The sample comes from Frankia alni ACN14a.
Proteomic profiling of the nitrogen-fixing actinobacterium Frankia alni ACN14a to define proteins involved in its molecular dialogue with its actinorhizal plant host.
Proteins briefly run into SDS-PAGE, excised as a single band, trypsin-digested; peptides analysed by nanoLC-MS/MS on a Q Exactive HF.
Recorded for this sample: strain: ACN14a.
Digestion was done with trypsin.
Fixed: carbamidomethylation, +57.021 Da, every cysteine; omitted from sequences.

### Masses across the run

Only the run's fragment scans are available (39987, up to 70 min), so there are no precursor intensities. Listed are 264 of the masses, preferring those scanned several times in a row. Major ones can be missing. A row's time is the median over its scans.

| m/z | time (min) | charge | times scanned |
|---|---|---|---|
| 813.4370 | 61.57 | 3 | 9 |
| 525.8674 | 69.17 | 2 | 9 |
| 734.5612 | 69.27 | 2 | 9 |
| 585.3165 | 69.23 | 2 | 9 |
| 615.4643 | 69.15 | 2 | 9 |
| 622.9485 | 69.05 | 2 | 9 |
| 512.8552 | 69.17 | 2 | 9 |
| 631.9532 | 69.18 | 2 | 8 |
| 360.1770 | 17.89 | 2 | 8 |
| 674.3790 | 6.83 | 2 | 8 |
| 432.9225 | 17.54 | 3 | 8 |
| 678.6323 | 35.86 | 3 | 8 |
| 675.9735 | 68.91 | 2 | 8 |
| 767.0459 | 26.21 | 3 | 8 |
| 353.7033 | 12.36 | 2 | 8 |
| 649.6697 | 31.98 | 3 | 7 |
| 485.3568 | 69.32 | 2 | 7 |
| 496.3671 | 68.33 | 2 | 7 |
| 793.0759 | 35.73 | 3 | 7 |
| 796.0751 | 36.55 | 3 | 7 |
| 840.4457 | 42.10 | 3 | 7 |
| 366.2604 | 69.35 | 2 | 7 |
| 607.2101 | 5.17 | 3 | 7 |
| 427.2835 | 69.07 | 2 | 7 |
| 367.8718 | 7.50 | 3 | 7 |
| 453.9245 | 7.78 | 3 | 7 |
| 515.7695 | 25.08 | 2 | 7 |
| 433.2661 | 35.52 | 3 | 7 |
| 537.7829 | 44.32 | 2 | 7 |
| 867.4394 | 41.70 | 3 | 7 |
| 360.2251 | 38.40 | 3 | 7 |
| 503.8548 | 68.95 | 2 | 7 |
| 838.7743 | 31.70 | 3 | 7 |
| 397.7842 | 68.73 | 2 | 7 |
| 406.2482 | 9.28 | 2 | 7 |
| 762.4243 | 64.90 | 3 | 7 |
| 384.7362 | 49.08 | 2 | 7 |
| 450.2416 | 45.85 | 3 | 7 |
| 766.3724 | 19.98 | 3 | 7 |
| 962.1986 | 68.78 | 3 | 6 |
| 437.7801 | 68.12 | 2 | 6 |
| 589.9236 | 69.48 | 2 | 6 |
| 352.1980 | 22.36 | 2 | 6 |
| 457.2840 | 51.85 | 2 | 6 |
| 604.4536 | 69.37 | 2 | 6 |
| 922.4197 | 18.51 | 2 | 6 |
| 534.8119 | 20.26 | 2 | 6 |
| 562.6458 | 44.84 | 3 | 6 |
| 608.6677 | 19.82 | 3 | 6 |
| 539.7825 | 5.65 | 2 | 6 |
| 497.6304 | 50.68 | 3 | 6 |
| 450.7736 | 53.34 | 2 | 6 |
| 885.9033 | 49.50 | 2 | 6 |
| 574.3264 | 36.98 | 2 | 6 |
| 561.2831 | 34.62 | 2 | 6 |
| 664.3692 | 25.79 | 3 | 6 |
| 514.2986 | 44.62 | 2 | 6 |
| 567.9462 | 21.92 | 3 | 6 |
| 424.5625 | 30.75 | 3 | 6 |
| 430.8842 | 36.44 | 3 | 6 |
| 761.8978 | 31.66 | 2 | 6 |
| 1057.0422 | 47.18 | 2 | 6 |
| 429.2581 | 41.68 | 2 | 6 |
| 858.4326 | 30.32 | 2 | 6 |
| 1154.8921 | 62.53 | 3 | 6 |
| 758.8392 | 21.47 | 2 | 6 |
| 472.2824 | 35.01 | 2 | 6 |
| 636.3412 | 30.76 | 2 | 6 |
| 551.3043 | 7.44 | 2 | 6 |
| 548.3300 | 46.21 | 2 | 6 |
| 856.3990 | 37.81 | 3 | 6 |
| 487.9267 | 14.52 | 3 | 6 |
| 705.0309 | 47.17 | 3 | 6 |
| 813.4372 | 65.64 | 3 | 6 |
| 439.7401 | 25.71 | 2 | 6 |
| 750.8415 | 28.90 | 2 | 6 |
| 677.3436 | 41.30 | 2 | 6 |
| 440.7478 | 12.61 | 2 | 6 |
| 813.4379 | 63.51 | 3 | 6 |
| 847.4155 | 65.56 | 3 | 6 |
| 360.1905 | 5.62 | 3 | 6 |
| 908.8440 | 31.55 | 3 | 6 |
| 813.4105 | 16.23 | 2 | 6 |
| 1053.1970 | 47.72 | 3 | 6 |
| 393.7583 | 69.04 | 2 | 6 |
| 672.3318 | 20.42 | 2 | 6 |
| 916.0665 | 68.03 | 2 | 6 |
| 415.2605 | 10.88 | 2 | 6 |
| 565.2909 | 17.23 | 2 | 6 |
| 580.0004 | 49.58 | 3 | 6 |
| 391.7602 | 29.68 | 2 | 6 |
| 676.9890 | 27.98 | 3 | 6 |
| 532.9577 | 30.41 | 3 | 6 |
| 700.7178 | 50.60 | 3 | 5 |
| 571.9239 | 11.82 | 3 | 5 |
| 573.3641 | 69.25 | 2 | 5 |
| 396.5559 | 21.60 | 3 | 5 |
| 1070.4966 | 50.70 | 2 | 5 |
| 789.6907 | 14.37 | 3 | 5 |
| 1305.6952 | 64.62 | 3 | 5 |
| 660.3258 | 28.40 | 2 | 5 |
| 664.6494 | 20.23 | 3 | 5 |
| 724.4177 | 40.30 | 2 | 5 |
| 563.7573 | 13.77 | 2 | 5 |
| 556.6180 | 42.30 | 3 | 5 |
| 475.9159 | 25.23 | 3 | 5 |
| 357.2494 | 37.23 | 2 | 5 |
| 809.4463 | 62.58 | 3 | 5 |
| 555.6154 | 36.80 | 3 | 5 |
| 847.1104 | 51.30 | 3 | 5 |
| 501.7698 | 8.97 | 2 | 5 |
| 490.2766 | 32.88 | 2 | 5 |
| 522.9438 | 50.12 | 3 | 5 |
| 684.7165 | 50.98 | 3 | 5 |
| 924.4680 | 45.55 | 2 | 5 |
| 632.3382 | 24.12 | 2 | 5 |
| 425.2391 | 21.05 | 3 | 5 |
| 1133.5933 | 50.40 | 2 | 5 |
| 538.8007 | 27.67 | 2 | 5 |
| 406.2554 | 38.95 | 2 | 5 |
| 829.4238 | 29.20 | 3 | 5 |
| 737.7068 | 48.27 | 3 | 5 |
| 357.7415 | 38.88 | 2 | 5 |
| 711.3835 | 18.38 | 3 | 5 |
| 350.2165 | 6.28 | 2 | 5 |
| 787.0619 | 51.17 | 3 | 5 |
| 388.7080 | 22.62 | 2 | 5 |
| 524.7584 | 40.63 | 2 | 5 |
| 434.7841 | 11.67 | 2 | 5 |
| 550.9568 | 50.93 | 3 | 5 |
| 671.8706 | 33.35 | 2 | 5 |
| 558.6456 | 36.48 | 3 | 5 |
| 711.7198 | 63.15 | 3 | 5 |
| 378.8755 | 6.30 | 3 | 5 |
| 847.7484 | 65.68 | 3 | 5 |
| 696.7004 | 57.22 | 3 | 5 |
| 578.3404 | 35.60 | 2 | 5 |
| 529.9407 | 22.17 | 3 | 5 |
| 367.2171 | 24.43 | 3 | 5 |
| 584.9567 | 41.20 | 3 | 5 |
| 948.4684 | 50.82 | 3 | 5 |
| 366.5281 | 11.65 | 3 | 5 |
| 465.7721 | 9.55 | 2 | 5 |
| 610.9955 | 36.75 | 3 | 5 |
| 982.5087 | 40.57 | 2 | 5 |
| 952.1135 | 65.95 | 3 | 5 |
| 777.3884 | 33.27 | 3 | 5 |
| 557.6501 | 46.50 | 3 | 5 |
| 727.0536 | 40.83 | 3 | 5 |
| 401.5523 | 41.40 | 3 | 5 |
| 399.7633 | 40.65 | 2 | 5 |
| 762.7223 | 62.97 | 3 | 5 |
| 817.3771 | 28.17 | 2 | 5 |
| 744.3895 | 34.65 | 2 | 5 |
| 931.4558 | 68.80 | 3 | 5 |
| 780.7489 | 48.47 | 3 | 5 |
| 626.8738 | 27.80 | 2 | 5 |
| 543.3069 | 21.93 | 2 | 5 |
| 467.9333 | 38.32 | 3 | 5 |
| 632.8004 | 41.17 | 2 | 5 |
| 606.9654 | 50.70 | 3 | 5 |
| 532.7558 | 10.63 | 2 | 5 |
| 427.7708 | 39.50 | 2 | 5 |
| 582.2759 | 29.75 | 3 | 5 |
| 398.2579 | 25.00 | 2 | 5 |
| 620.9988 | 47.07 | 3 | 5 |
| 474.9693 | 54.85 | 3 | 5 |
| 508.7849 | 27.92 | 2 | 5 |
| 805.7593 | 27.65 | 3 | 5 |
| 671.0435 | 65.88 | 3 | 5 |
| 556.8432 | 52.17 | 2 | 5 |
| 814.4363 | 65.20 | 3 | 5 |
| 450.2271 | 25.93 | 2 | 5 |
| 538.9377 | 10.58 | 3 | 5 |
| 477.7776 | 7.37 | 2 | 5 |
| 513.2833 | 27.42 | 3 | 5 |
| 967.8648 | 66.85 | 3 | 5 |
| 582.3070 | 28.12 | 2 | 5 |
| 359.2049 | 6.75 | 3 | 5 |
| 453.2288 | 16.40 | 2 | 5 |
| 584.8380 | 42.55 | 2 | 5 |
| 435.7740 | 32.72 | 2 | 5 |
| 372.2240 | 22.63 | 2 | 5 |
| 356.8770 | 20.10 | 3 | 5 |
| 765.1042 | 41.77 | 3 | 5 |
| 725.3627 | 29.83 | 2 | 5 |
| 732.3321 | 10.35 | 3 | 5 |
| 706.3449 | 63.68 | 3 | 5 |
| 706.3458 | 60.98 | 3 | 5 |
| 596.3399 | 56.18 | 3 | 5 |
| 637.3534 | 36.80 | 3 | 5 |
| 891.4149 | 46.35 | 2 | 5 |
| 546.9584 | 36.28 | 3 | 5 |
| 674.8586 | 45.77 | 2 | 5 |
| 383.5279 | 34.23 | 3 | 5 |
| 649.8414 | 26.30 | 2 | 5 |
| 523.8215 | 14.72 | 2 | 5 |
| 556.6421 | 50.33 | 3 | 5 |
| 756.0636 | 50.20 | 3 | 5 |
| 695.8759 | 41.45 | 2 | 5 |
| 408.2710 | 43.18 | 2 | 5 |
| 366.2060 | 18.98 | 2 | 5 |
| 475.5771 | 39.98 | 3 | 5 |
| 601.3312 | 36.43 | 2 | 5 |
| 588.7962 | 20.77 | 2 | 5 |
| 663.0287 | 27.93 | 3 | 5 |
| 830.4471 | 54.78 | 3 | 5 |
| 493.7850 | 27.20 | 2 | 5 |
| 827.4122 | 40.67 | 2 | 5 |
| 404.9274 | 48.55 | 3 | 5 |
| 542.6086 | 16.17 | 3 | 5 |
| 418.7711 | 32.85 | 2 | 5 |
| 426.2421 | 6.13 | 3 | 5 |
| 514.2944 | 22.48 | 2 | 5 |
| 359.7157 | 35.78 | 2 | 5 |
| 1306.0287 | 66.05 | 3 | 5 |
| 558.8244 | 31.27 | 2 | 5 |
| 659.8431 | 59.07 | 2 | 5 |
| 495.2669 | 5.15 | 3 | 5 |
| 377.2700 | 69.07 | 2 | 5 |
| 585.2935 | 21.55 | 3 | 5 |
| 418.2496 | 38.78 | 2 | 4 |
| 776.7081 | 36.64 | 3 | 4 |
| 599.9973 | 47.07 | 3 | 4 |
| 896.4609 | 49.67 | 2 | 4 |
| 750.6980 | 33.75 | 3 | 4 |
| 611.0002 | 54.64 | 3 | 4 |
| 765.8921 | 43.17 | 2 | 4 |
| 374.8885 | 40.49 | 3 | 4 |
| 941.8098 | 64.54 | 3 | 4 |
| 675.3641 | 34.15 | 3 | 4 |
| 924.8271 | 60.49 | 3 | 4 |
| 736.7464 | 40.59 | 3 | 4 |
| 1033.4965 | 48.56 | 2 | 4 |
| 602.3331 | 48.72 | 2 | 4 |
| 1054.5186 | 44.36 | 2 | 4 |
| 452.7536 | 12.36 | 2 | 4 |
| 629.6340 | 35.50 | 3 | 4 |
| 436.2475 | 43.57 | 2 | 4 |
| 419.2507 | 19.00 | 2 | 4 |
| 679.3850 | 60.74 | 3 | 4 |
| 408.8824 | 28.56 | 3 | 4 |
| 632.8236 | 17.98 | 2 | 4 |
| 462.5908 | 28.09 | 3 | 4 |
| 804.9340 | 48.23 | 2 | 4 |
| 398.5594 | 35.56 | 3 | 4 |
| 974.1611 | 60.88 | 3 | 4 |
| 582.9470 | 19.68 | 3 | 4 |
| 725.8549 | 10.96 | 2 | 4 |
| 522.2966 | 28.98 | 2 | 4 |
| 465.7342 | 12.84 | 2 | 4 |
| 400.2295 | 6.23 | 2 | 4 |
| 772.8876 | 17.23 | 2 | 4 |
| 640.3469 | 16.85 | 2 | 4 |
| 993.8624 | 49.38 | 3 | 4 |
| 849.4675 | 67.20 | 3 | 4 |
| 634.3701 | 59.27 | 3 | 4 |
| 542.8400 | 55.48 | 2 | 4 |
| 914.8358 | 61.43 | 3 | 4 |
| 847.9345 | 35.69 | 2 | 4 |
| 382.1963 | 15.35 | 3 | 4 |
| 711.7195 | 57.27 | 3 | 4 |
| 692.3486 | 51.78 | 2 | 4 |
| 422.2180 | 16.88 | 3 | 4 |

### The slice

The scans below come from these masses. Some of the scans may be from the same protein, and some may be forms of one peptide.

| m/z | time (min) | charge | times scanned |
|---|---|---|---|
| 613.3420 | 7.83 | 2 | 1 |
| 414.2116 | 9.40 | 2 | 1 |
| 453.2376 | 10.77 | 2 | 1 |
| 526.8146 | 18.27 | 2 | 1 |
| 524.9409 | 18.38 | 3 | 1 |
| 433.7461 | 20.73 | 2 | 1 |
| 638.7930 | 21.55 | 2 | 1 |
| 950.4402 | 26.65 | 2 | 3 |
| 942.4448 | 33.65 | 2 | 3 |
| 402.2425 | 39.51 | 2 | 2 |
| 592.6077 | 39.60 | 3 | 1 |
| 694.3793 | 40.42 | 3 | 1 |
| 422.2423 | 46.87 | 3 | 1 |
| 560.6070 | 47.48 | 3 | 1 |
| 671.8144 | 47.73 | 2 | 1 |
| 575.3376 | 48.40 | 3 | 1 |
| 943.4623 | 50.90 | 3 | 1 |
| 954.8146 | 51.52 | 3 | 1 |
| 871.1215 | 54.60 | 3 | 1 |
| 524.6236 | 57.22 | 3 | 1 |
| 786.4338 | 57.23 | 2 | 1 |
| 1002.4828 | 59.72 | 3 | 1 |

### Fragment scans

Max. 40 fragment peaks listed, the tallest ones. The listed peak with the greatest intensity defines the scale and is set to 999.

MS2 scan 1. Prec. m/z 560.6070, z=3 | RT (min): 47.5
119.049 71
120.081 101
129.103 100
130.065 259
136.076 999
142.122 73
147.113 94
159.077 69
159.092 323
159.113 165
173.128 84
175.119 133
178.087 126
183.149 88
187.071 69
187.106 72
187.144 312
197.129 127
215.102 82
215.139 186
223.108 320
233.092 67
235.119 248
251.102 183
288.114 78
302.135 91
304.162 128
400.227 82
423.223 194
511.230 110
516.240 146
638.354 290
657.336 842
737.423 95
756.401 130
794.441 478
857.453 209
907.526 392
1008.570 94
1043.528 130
Interpretation: YSVDATWTVPHFEK - near certain
Peak labels: imm Y 136.076 | y5 657.336 | imm W 159.092 | a2 223.108 | internal PH 235.119 | y7 857.453 | y3 423.223 | b2 251.102 | internal SV-28 159.113 | y6 756.401 | y8 1043.528 | internal VP 197.129 | internal PHFE 511.230 | imm F 120.081 | y1-18 129.103 | y1 147.113 | internal SVD 302.135 | internal VD 215.102 | internal SV 187.106 | internal DA-28 159.077 | internal DA 187.071 | b2-18 233.092

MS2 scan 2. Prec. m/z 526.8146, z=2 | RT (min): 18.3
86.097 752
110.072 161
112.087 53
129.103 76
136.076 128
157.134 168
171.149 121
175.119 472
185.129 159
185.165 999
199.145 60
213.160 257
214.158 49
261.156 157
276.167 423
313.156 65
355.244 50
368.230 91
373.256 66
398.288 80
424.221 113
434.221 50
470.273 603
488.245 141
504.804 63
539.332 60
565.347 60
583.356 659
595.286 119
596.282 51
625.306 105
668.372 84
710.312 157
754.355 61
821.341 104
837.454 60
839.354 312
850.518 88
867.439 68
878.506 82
Interpretation: VVRDPTPLR - near certain
Peak labels: imm L/I 86.097 | y5 583.356 | b4 470.273 | y1 175.119 | a2 171.149 | y3-17 368.230 | a8 850.518 | b6 668.372 | b8 878.506 | y5-18 565.347 | b2 199.145 | y7-17 837.454 | imm R-17 112.087 | b3 355.244
Likely interfering peptide: LVEDGNYGGK [z=2] - b2 213.160 | y3 261.156 | y4 424.221 | y6 595.286 | y7 710.312 | y8 839.354

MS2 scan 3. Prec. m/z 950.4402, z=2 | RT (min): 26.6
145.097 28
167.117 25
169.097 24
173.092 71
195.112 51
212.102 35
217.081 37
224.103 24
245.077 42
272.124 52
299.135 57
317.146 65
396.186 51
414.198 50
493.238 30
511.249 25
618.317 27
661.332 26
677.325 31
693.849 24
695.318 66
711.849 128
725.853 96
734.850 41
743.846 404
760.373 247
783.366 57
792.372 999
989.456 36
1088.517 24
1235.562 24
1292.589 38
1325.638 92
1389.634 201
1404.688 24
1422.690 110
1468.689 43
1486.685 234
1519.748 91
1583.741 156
Interpretation: ATGSPPPGM[Oxidation]VRPEVSASED - very likely
Peak labels: y15^2 792.372 | y14^2 743.846 | y15-64^2 760.373 | y14 1486.685 | y13 1389.634 | y15 1583.741 | y14-64^2 711.849 | y14-64 1422.690 | y13-64 1325.638 | y15-64 1519.748 | b2 173.092 | y13^2 695.318 | b4 317.146 | y15-18^2 783.366 | b4-18 299.135 | internal PP 195.112 | b5-18 396.186 | b5 414.198 | y14-18 1468.689 | y2-18 245.077 | y14-18^2 734.850 | y12 1292.589 | internal SE 217.081 | y9 989.456 | b3-18 212.102 | b6-18 493.238 | a2 145.097 | internal PP-28 167.117 | b6 511.249 | y10 1088.517 | y11 1235.562

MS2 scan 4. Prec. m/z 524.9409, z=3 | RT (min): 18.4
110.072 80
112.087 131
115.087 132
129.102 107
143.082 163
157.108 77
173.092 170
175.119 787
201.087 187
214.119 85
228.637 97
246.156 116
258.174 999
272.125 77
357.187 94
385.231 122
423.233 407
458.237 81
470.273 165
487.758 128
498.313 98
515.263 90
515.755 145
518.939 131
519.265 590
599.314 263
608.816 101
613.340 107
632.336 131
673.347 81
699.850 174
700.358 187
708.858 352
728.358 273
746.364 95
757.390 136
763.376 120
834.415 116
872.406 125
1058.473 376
Interpretation: RAEIEESGADIARR - near certain
Peak labels: y4^2 258.174 | y1 175.119 | prec-17^3 519.265 | y8^2 423.233 | b10 1058.473 | y13^2 708.858 | b6 728.358 | b5 599.314 | internal AE 201.087 | a6 700.358 | b13^2 699.850 | internal AE-28 173.092 | b4 470.273 | imm R-17 112.087 | prec-18^3 518.939 | y9^2 487.758 | b8 872.406 | y3-17 385.231 | y5-17 613.340 | y11^2 608.816 | y4-17 498.313 | b3 357.187 | y1-18 157.108

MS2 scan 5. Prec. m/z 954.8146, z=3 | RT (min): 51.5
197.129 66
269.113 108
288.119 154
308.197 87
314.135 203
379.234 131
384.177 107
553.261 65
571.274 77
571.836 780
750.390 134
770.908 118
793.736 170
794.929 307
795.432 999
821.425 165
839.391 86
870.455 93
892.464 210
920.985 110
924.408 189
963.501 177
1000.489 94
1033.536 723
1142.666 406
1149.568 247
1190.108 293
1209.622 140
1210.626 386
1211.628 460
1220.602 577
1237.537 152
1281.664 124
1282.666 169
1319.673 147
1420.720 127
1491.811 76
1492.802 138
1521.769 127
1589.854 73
Interpretation: unassigned
A peptide near this m/z would explain some peaks: TADVTTVADAAAAAQTGFAR [z=2] - b3 288.119 | y7 750.390 | y8 821.425 | y9 892.464 | y10 963.501 | y12 1149.568 | y13 1220.602 | y14 1319.673 | y15 1420.720 | y16 1521.769

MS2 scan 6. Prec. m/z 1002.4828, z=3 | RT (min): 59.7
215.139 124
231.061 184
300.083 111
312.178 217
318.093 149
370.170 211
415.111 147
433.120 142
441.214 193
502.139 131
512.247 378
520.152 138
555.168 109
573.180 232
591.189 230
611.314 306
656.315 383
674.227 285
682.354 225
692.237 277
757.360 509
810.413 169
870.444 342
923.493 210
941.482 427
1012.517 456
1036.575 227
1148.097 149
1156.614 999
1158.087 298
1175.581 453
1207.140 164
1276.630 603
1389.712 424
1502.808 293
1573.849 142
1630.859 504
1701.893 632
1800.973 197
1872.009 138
Interpretation: DDSDSATPSGQAAVAGALLTYAALTGSAEHR at M+2 - near certain
Peak labels: y24^2 1156.614 | y17 1701.893 | y12 1276.630 | y7 757.360 | y16 1630.859 | y10 1012.517 | y11 1175.581 | y9 941.482 | y13 1389.712 | y6 656.315 | internal PSGQAA 512.247 | y8 870.444 | y14 1502.808 | b7-18 674.227 | b7 692.237 | b6-18 573.180 | b6 591.189 | y2 312.178 | internal PSGQ 370.170 | y18 1800.973 | b2 231.061 | y25^2 1207.140 | y24-17^2 1148.097 | b3 318.093 | b4-18 415.111 | b4 433.120 | y19 1872.009 | b5 520.152 | b5-18 502.139 | internal LT 215.139 | b3-18 300.083

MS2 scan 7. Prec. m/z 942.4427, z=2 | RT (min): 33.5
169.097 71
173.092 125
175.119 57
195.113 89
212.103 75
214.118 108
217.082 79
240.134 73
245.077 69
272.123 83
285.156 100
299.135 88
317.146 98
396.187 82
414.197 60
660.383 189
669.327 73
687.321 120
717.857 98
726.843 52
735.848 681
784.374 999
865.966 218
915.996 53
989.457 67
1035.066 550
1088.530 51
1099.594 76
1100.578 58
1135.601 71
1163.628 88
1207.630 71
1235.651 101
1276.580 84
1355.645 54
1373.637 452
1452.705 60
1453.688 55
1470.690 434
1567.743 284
Compared with scan 3, the neutral mass is about 16.00 Da lighter. Shared peaks include that scan's b2, b4, b5, y9 and y10. Shifted by that mass, divided by the ion's charge: that scan's y12 to 1276.580, y13 to 1373.637, y13^2 to 687.321, y14 to 1470.690, y14^2 to 735.848.
Interpretation: ATGSPPPGMVRPEVSASED - very likely
Peak labels: y15^2 784.374 | y14^2 735.848 | y13 1373.637 | y14 1470.690 | y15 1567.743 | b2 173.092 | y13^2 687.321 | b4 317.146 | internal PP 195.113 | b4-18 299.135 | y12 1276.580 | b5-18 396.187 | internal SE 217.082 | b3-18 212.103 | y2-18 245.077 | y9 989.457 | b5 414.197 | y14-18^2 726.843 | y10 1088.530

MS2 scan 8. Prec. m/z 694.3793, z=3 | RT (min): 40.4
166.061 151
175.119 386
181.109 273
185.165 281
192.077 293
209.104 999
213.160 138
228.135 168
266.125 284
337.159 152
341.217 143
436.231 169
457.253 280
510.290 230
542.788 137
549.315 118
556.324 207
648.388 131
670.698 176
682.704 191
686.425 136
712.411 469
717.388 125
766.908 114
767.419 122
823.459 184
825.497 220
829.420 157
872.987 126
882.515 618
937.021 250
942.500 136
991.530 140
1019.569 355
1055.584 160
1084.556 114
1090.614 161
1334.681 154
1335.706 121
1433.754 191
Interpretation: AHGAVLVVDEAHGLGVVGPAGR - near certain
Peak labels: b2 209.104 | y10 882.515 | y8 712.411 | y1 175.119 | y11 1019.569 | b3 266.125 | internal VL-28 185.165 | y5 457.253 | a2 181.109 | y20^2 937.021 | y11^2 510.290 | y9 825.497 | y6 556.324 | y15 1433.754 | y17^2 823.459 | y21^3 670.698 | b5 436.231 | internal GAV 228.135 | y12 1090.614 | y14 1334.681 | b4 337.159 | internal GAVL 341.217 | b10 991.530 | internal VL 213.160 | b7 648.388 | y18^2 872.987 | y15^2 717.388 | b6 549.315 | y16^2 766.908

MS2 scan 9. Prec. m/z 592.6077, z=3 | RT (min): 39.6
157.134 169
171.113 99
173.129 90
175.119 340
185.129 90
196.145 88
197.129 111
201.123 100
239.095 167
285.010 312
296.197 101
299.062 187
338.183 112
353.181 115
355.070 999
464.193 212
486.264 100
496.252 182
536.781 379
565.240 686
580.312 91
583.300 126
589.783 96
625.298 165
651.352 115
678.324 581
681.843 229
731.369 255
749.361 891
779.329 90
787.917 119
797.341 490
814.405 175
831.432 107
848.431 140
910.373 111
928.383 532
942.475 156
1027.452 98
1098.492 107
Interpretation: TGDGHSLEMVALTCER - very likely
Peak labels: y6 749.361 | y4 565.240 | y5 678.324 | b9 928.383 | b8 797.341 | y1 175.119 | y3 464.193 | internal AL-28 157.134 | y7 848.431 | internal HSL 338.183 | b9-18 910.373 | b11 1098.492 | internal SL 201.123 | internal VA 171.113 | b10 1027.452 | internal AL 185.129 | b8-18 779.329 | internal SL-28 173.129

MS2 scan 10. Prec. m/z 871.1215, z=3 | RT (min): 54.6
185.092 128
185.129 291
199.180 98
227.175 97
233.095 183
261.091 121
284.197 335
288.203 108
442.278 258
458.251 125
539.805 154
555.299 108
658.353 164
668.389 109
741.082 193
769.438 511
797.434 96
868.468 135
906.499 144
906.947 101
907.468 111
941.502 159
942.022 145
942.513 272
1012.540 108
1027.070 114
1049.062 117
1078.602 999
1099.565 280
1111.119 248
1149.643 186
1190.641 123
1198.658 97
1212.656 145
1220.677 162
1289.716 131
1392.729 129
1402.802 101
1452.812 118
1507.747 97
Interpretation: ALVVTESVFSADGDAAPLAELHATAR - very likely
Peak labels: y10 1078.602 | b3 284.197 | b2 185.129 | y11 1149.643 | y12 1220.677 | y10^2 539.805 | y8 868.468 | y14 1392.729 | y6 668.389 | y5 555.299 | y18^2 906.947 | y15 1507.747 | y7 797.434

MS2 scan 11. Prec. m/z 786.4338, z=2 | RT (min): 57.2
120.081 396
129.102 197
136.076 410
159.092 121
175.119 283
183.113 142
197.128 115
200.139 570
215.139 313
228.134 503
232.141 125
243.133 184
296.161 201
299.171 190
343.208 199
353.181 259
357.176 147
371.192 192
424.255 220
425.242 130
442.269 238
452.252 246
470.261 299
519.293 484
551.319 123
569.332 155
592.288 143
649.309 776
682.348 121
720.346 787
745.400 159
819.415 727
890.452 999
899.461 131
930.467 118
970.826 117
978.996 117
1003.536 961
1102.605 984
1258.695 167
Interpretation: ELAGVVLAVAGTVCGR - near certain
Peak labels: y9 890.452 | y11 1102.605 | y10 1003.536 | y7 720.346 | y6 649.309 | y8 819.415 | internal AGV 228.134 | a2 215.139 | b5 470.261 | y1 175.119 | b4-18 353.181 | b5-18 452.252 | a5 442.269 | b3-18 296.161 | b4 371.192 | internal AVAG 299.171 | b2 243.133 | y13 1258.695 | b6 569.332 | y5 592.288 | y2 232.141 | b6-18 551.319

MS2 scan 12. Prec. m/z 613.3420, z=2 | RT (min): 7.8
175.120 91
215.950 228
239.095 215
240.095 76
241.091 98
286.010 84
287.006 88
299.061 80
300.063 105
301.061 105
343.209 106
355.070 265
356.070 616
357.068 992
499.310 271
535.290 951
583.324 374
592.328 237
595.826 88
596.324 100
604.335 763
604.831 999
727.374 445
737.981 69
Interpretation: RVEGAVDRPAR - very likely
Peak labels: prec-17^2 604.831 | y10^2 535.290 | prec-18^2 604.335 | b7 727.374 | y4 499.310 | y3 343.209 | y5-18 596.324 | y1 175.120

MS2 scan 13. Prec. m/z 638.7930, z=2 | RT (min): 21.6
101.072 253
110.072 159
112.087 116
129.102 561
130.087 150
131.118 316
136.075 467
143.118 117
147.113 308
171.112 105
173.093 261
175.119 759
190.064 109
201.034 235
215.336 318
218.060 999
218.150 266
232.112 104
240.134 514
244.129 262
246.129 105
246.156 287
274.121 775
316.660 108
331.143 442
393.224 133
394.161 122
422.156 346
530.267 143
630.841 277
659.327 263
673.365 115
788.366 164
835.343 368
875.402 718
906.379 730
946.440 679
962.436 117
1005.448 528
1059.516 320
Interpretation: GCLASEHEFAR - near certain
Peak labels: b2 218.060 | y1 175.119 | y7 875.402 | y8 946.440 | b3 331.143 | y9 1059.516 | y2 246.156 | y5 659.327 | y6 788.366 | imm H 110.072 | y9^2 530.267 | y3 393.224 | imm R-17 112.087 | a2 190.064

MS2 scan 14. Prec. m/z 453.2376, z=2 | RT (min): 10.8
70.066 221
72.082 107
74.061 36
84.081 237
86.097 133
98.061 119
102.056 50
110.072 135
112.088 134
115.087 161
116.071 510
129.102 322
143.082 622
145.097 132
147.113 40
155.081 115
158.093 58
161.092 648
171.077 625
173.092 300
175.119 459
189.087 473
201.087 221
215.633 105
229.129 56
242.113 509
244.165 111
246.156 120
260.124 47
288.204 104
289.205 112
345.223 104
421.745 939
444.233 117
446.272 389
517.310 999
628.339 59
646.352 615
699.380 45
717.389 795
Interpretation: STAEATVAR - near certain
Peak labels: y5 517.310 | y7 717.389 | a2 161.092 | b2-18 171.077 | y6 646.352 | b3-18 242.113 | b2 189.087 | y1 175.119 | y4 446.272 | internal TA 173.092 | internal AE 201.087 | imm R-17 112.088 | internal TA-28 145.097 | y2 246.156 | prec-18^2 444.233 | internal TA-18 155.081 | imm V 72.082 | y3 345.223 | y6-18 628.339 | y1-17 158.093 | y2-17 229.129 | imm E 102.056 | b3 260.124 | y7-18 699.380 | imm T 74.061

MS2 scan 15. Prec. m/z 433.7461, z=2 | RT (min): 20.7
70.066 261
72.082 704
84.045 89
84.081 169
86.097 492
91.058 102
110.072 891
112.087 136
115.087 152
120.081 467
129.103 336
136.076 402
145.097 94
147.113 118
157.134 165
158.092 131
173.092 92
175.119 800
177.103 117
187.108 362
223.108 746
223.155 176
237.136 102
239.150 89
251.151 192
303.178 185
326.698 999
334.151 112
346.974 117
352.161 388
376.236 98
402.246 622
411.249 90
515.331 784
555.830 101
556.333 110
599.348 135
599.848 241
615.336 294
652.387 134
Interpretation: DVHLVAGR - near certain
Peak labels: y6^2 326.698 | imm H 110.072 | y1 175.119 | y5 515.331 | imm V 72.082 | y4 402.246 | imm L/I 86.097 | b3 352.161 | a2 187.108 | internal HL 251.151 | y3 303.178 | internal HL-28 223.155 | imm R-17 112.087 | y6 652.387 | y1-17 158.092 | b3-18 334.151 | internal VH 237.136 | y7^2 376.236

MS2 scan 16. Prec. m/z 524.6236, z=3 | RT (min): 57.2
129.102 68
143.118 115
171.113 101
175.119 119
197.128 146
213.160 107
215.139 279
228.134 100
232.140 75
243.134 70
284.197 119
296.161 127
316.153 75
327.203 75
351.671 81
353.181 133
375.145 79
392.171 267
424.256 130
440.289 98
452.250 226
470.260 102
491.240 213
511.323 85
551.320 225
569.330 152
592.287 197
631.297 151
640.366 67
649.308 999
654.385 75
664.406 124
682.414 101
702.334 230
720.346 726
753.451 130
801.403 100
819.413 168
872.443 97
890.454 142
Same neutral mass as scan 11, in a different charge state and at about the same time. The peaks in common include that scan's b6, y1, y2, y5, y6, y7, y8 and y9.
Interpretation: ELAGVVLAVAGTVCGR - near certain
Peak labels: y6 649.308 | y7 720.346 | a2 215.139 | y3 392.171 | y7-18 702.334 | b5-18 452.250 | b6-18 551.320 | y4 491.240 | y5 592.287 | y8 819.413 | b6 569.330 | y6-18 631.297 | y9 890.454 | b4-18 353.181 | b8 753.451 | b3-18 296.161 | b7-18 664.406 | y1 175.119 | internal VLA 284.197 | internal AV-28 143.118 | internal VL 213.160 | b5 470.260 | b7 682.414 | internal AV 171.113 | internal AGV 228.134 | y8-18 801.403 | y9-18 872.443 | y7-18^2 351.671 | y3-17 375.145 | internal AGVV 327.203 | y6-18^2 316.153 | y2 232.140 | b2 243.134

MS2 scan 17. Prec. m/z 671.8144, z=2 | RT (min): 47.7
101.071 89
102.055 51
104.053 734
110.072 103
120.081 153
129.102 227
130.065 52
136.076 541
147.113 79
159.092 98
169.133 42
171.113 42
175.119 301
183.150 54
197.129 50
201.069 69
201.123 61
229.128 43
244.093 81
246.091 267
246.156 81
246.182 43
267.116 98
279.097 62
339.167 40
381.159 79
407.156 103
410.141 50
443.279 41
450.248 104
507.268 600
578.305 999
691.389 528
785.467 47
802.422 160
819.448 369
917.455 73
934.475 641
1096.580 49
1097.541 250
Interpretation: GGMYDQLAGGFAR - near certain
Peak labels: y6 578.305 | imm M 104.053 | y9 934.475 | y5 507.268 | imm Y 136.076 | y7 691.389 | y8 819.448 | y1 175.119 | b3 246.091 | y10 1097.541 | y8-17 802.422 | imm F 120.081 | y4 450.248 | internal YDQ 407.156 | imm Q 101.071 | y2 246.156 | internal DQ 244.093 | y9-17 917.455 | internal YD 279.097 | internal MYD 410.141 | y2-17 229.128

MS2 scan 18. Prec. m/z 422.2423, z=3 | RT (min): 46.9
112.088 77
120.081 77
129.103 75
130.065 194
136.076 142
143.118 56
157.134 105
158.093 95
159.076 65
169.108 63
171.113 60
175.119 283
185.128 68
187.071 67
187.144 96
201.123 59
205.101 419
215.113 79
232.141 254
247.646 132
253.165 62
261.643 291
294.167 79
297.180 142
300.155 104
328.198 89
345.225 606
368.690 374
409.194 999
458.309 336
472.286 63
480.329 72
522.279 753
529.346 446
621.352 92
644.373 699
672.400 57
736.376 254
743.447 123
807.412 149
Interpretation: RHDLVDALLGR - near certain
Peak labels: b3 409.194 | b4 522.279 | y6 644.373 | y3 345.225 | y5 529.346 | b3^2 205.101 | b6^2 368.690 | y4 458.309 | b4^2 261.643 | y1 175.119 | y2 232.141 | b6 736.376 | b7 807.412 | y7 743.447 | internal AL-28 157.134 | internal DAL 300.155 | y1-17 158.093 | b5 621.352 | y3-17 328.198 | y2-17 215.113 | b2 294.167 | imm R-17 112.088 | internal AL 185.128 | internal DA 187.071 | internal DA-28 159.076 | internal LG 171.113 | internal LG-28 143.118

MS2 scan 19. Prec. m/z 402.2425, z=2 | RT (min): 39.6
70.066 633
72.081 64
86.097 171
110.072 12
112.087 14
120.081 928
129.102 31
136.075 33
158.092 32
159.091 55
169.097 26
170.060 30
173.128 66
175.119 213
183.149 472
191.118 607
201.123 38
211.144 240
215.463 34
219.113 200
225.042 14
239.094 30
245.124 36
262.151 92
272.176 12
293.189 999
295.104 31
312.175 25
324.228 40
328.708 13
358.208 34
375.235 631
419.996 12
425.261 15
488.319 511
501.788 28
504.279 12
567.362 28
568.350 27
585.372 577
Interpretation: FAPLLSR - near certain
Peak labels: y5^2 293.189 | imm F 120.081 | imm P 70.066 | y3 375.235 | a2 191.118 | y5 585.372 | y4 488.319 | internal PL-28 183.149 | internal PL 211.144 | y1 175.119 | b2 219.113 | imm L/I 86.097 | y2 262.151 | internal LS-28 173.128 | internal PLL 324.228 | internal LS 201.123 | y2-17 245.124 | y3-17 358.208 | y1-17 158.092 | y5-18 567.362 | y5-17 568.350 | internal AP 169.097 | imm R-17 112.087 | y6^2 328.708

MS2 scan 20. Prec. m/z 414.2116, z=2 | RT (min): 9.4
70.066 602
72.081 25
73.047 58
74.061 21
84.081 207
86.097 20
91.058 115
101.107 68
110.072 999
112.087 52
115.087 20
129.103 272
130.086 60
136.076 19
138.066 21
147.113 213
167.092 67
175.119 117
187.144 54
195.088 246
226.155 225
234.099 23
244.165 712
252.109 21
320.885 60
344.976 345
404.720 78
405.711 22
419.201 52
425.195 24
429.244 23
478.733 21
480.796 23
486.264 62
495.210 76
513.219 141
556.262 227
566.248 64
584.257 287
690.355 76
Interpretation: HGGFGGAPK - near certain
Peak labels: imm H 110.072 | y2 244.165 | imm P 70.066 | b7 584.257 | y1-18 129.103 | b2 195.088 | a7 556.262 | y2-18 226.155 | y1 147.113 | imm K-17 84.081 | b6 513.219 | b6-18 495.210 | y8 690.355 | imm K 101.107 | a2 167.092 | b7-18 566.248 | y1-17 130.086 | y5 429.244 | b3-18 234.099 | b3 252.109

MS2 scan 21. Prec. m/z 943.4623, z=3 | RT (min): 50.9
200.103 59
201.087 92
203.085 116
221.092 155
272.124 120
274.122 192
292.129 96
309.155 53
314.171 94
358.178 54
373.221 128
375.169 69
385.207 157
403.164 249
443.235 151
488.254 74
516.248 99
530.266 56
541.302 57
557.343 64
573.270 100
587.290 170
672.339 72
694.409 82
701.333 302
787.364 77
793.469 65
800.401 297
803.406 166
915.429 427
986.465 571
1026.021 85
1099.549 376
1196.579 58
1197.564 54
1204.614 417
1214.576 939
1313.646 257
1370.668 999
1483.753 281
Interpretation: unidentified
A peptide near this m/z would explain some peaks: MAAELGVDLADVNGSGPGGR [z=2] - b2 203.085 | b3 274.122 | b4 403.164 | y5 443.235 | b5 516.248 | y6 530.266 | b6 573.270 | y7 587.290 | b7 672.339 | y8 701.333 | b8 787.364 | y9 800.401 | y10 915.429 | y11 986.465 | y12 1099.549 | y13 1214.576 | y14 1313.646 | y15 1370.668 | y16 1483.753

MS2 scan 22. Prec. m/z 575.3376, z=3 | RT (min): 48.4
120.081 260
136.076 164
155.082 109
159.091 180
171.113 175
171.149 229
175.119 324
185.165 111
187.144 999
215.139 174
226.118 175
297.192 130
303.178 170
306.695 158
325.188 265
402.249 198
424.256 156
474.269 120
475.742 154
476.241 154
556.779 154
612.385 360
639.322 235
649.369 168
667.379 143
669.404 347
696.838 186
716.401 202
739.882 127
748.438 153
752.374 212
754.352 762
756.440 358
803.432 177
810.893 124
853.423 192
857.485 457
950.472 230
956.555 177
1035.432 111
Interpretation: LGTAPGAVVVTSGPLVAGR at M+2 - near certain
Peak labels: y9 857.485 | y6 612.385 | y8 756.440 | y7 669.404 | y1 175.119 | b4-18 325.188 | y4 402.249 | y10 956.555 | internal APG 226.118 | b2 171.113 | y3 303.178 | b8-18 649.369 | y6^2 306.695 | internal PGAVV 424.256 | b9-18 748.438 | b8 667.379

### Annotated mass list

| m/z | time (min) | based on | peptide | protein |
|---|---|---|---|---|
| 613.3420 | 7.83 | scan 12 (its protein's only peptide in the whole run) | RVEGAVDRPAR | Polyketide cyclase/dehydrase (Q0RLB5) (rests on one peptide) |
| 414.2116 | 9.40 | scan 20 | HGGFGGAPK | Spermatogenesis-associated protein 20-like TRX domain-containing protein (Q0RCJ3) |
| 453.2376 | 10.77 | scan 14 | STAEATVAR | Spermatogenesis-associated protein 20-like TRX domain-containing protein (Q0RCJ3) |
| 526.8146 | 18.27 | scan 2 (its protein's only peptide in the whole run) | VVRDPTPLR | Zn-dependent membrane protease (Q0RNJ1) (rests on one peptide) |
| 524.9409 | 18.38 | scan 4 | RAEIEESGADIARR | Spermatogenesis-associated protein 20-like TRX domain-containing protein (Q0RCJ3) |
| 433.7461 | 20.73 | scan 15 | DVHLVAGR | Spermatogenesis-associated protein 20-like TRX domain-containing protein (Q0RCJ3) |
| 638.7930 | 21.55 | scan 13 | GCLASEHEFAR | Transcriptional regulator of the TetR family (Q0RIZ3) |
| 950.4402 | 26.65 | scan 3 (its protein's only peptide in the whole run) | ATGSPPPGM[Oxidation]VRPEVSASED | DUF4235 domain-containing protein (Q0RP07) (rests on one peptide) |
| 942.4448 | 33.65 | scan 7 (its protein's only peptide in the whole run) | ATGSPPPGMVRPEVSASED | DUF4235 domain-containing protein (Q0RP07) (rests on one peptide) |
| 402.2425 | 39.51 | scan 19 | FAPLLSR | Spermatogenesis-associated protein 20-like TRX domain-containing protein (Q0RCJ3) |
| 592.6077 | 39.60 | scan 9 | TGDGHSLEMVALTCER | Spermatogenesis-associated protein 20-like TRX domain-containing protein (Q0RCJ3) |
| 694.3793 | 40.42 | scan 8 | AHGAVLVVDEAHGLGVVGPAGR | bioF |
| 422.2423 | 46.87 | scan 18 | RHDLVDALLGR | Transcriptional regulator of the TetR family (Q0RIZ3) |
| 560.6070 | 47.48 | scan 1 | YSVDATWTVPHFEK | Spermatogenesis-associated protein 20-like TRX domain-containing protein (Q0RCJ3) |
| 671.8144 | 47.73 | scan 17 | GGMYDQLAGGFAR | Spermatogenesis-associated protein 20-like TRX domain-containing protein (Q0RCJ3) |
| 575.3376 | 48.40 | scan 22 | LGTAPGAVVVTSGPLVAGR at M+2 | Spermatogenesis-associated protein 20-like TRX domain-containing protein (Q0RCJ3) |
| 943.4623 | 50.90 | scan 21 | not assigned | - |
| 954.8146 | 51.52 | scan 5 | not assigned | - |
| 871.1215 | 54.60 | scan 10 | ALVVTESVFSADGDAAPLAELHATAR | bioF |
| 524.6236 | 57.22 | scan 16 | ELAGVVLAVAGTVCGR | Conserved integral membrane protein (Q0REY0) |
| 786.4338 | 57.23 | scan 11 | ELAGVVLAVAGTVCGR | Conserved integral membrane protein (Q0REY0) |
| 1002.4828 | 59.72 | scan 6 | DDSDSATPSGQAAVAGALLTYAALTGSAEHR at M+2 | Spermatogenesis-associated protein 20-like TRX domain-containing protein (Q0RCJ3) |

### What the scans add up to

- Scans 1, 4, 6, 9, 14, 15, 17, 19, 20 and 22: 10 peptides of Spermatogenesis-associated protein 20-like TRX domain-containing protein (FRAAL6208, Q0RCJ3). These scans cover residues 149-162, 207-215, 232-247, 251-277, 459-466, 543-589 and 625-643 of its 676 residues.
- Scans 8 and 10: 2 peptides of 8-amino-7-oxononanoate synthase (bioF, Q0RD48). These scans cover residues 238-285 of its 472 residues.
- Scans 13 and 18: 2 peptides of Transcriptional regulator of the TetR family (FRAAL3879, Q0RIZ3). These scans cover residues 56-66 and 159-169 of its 233 residues.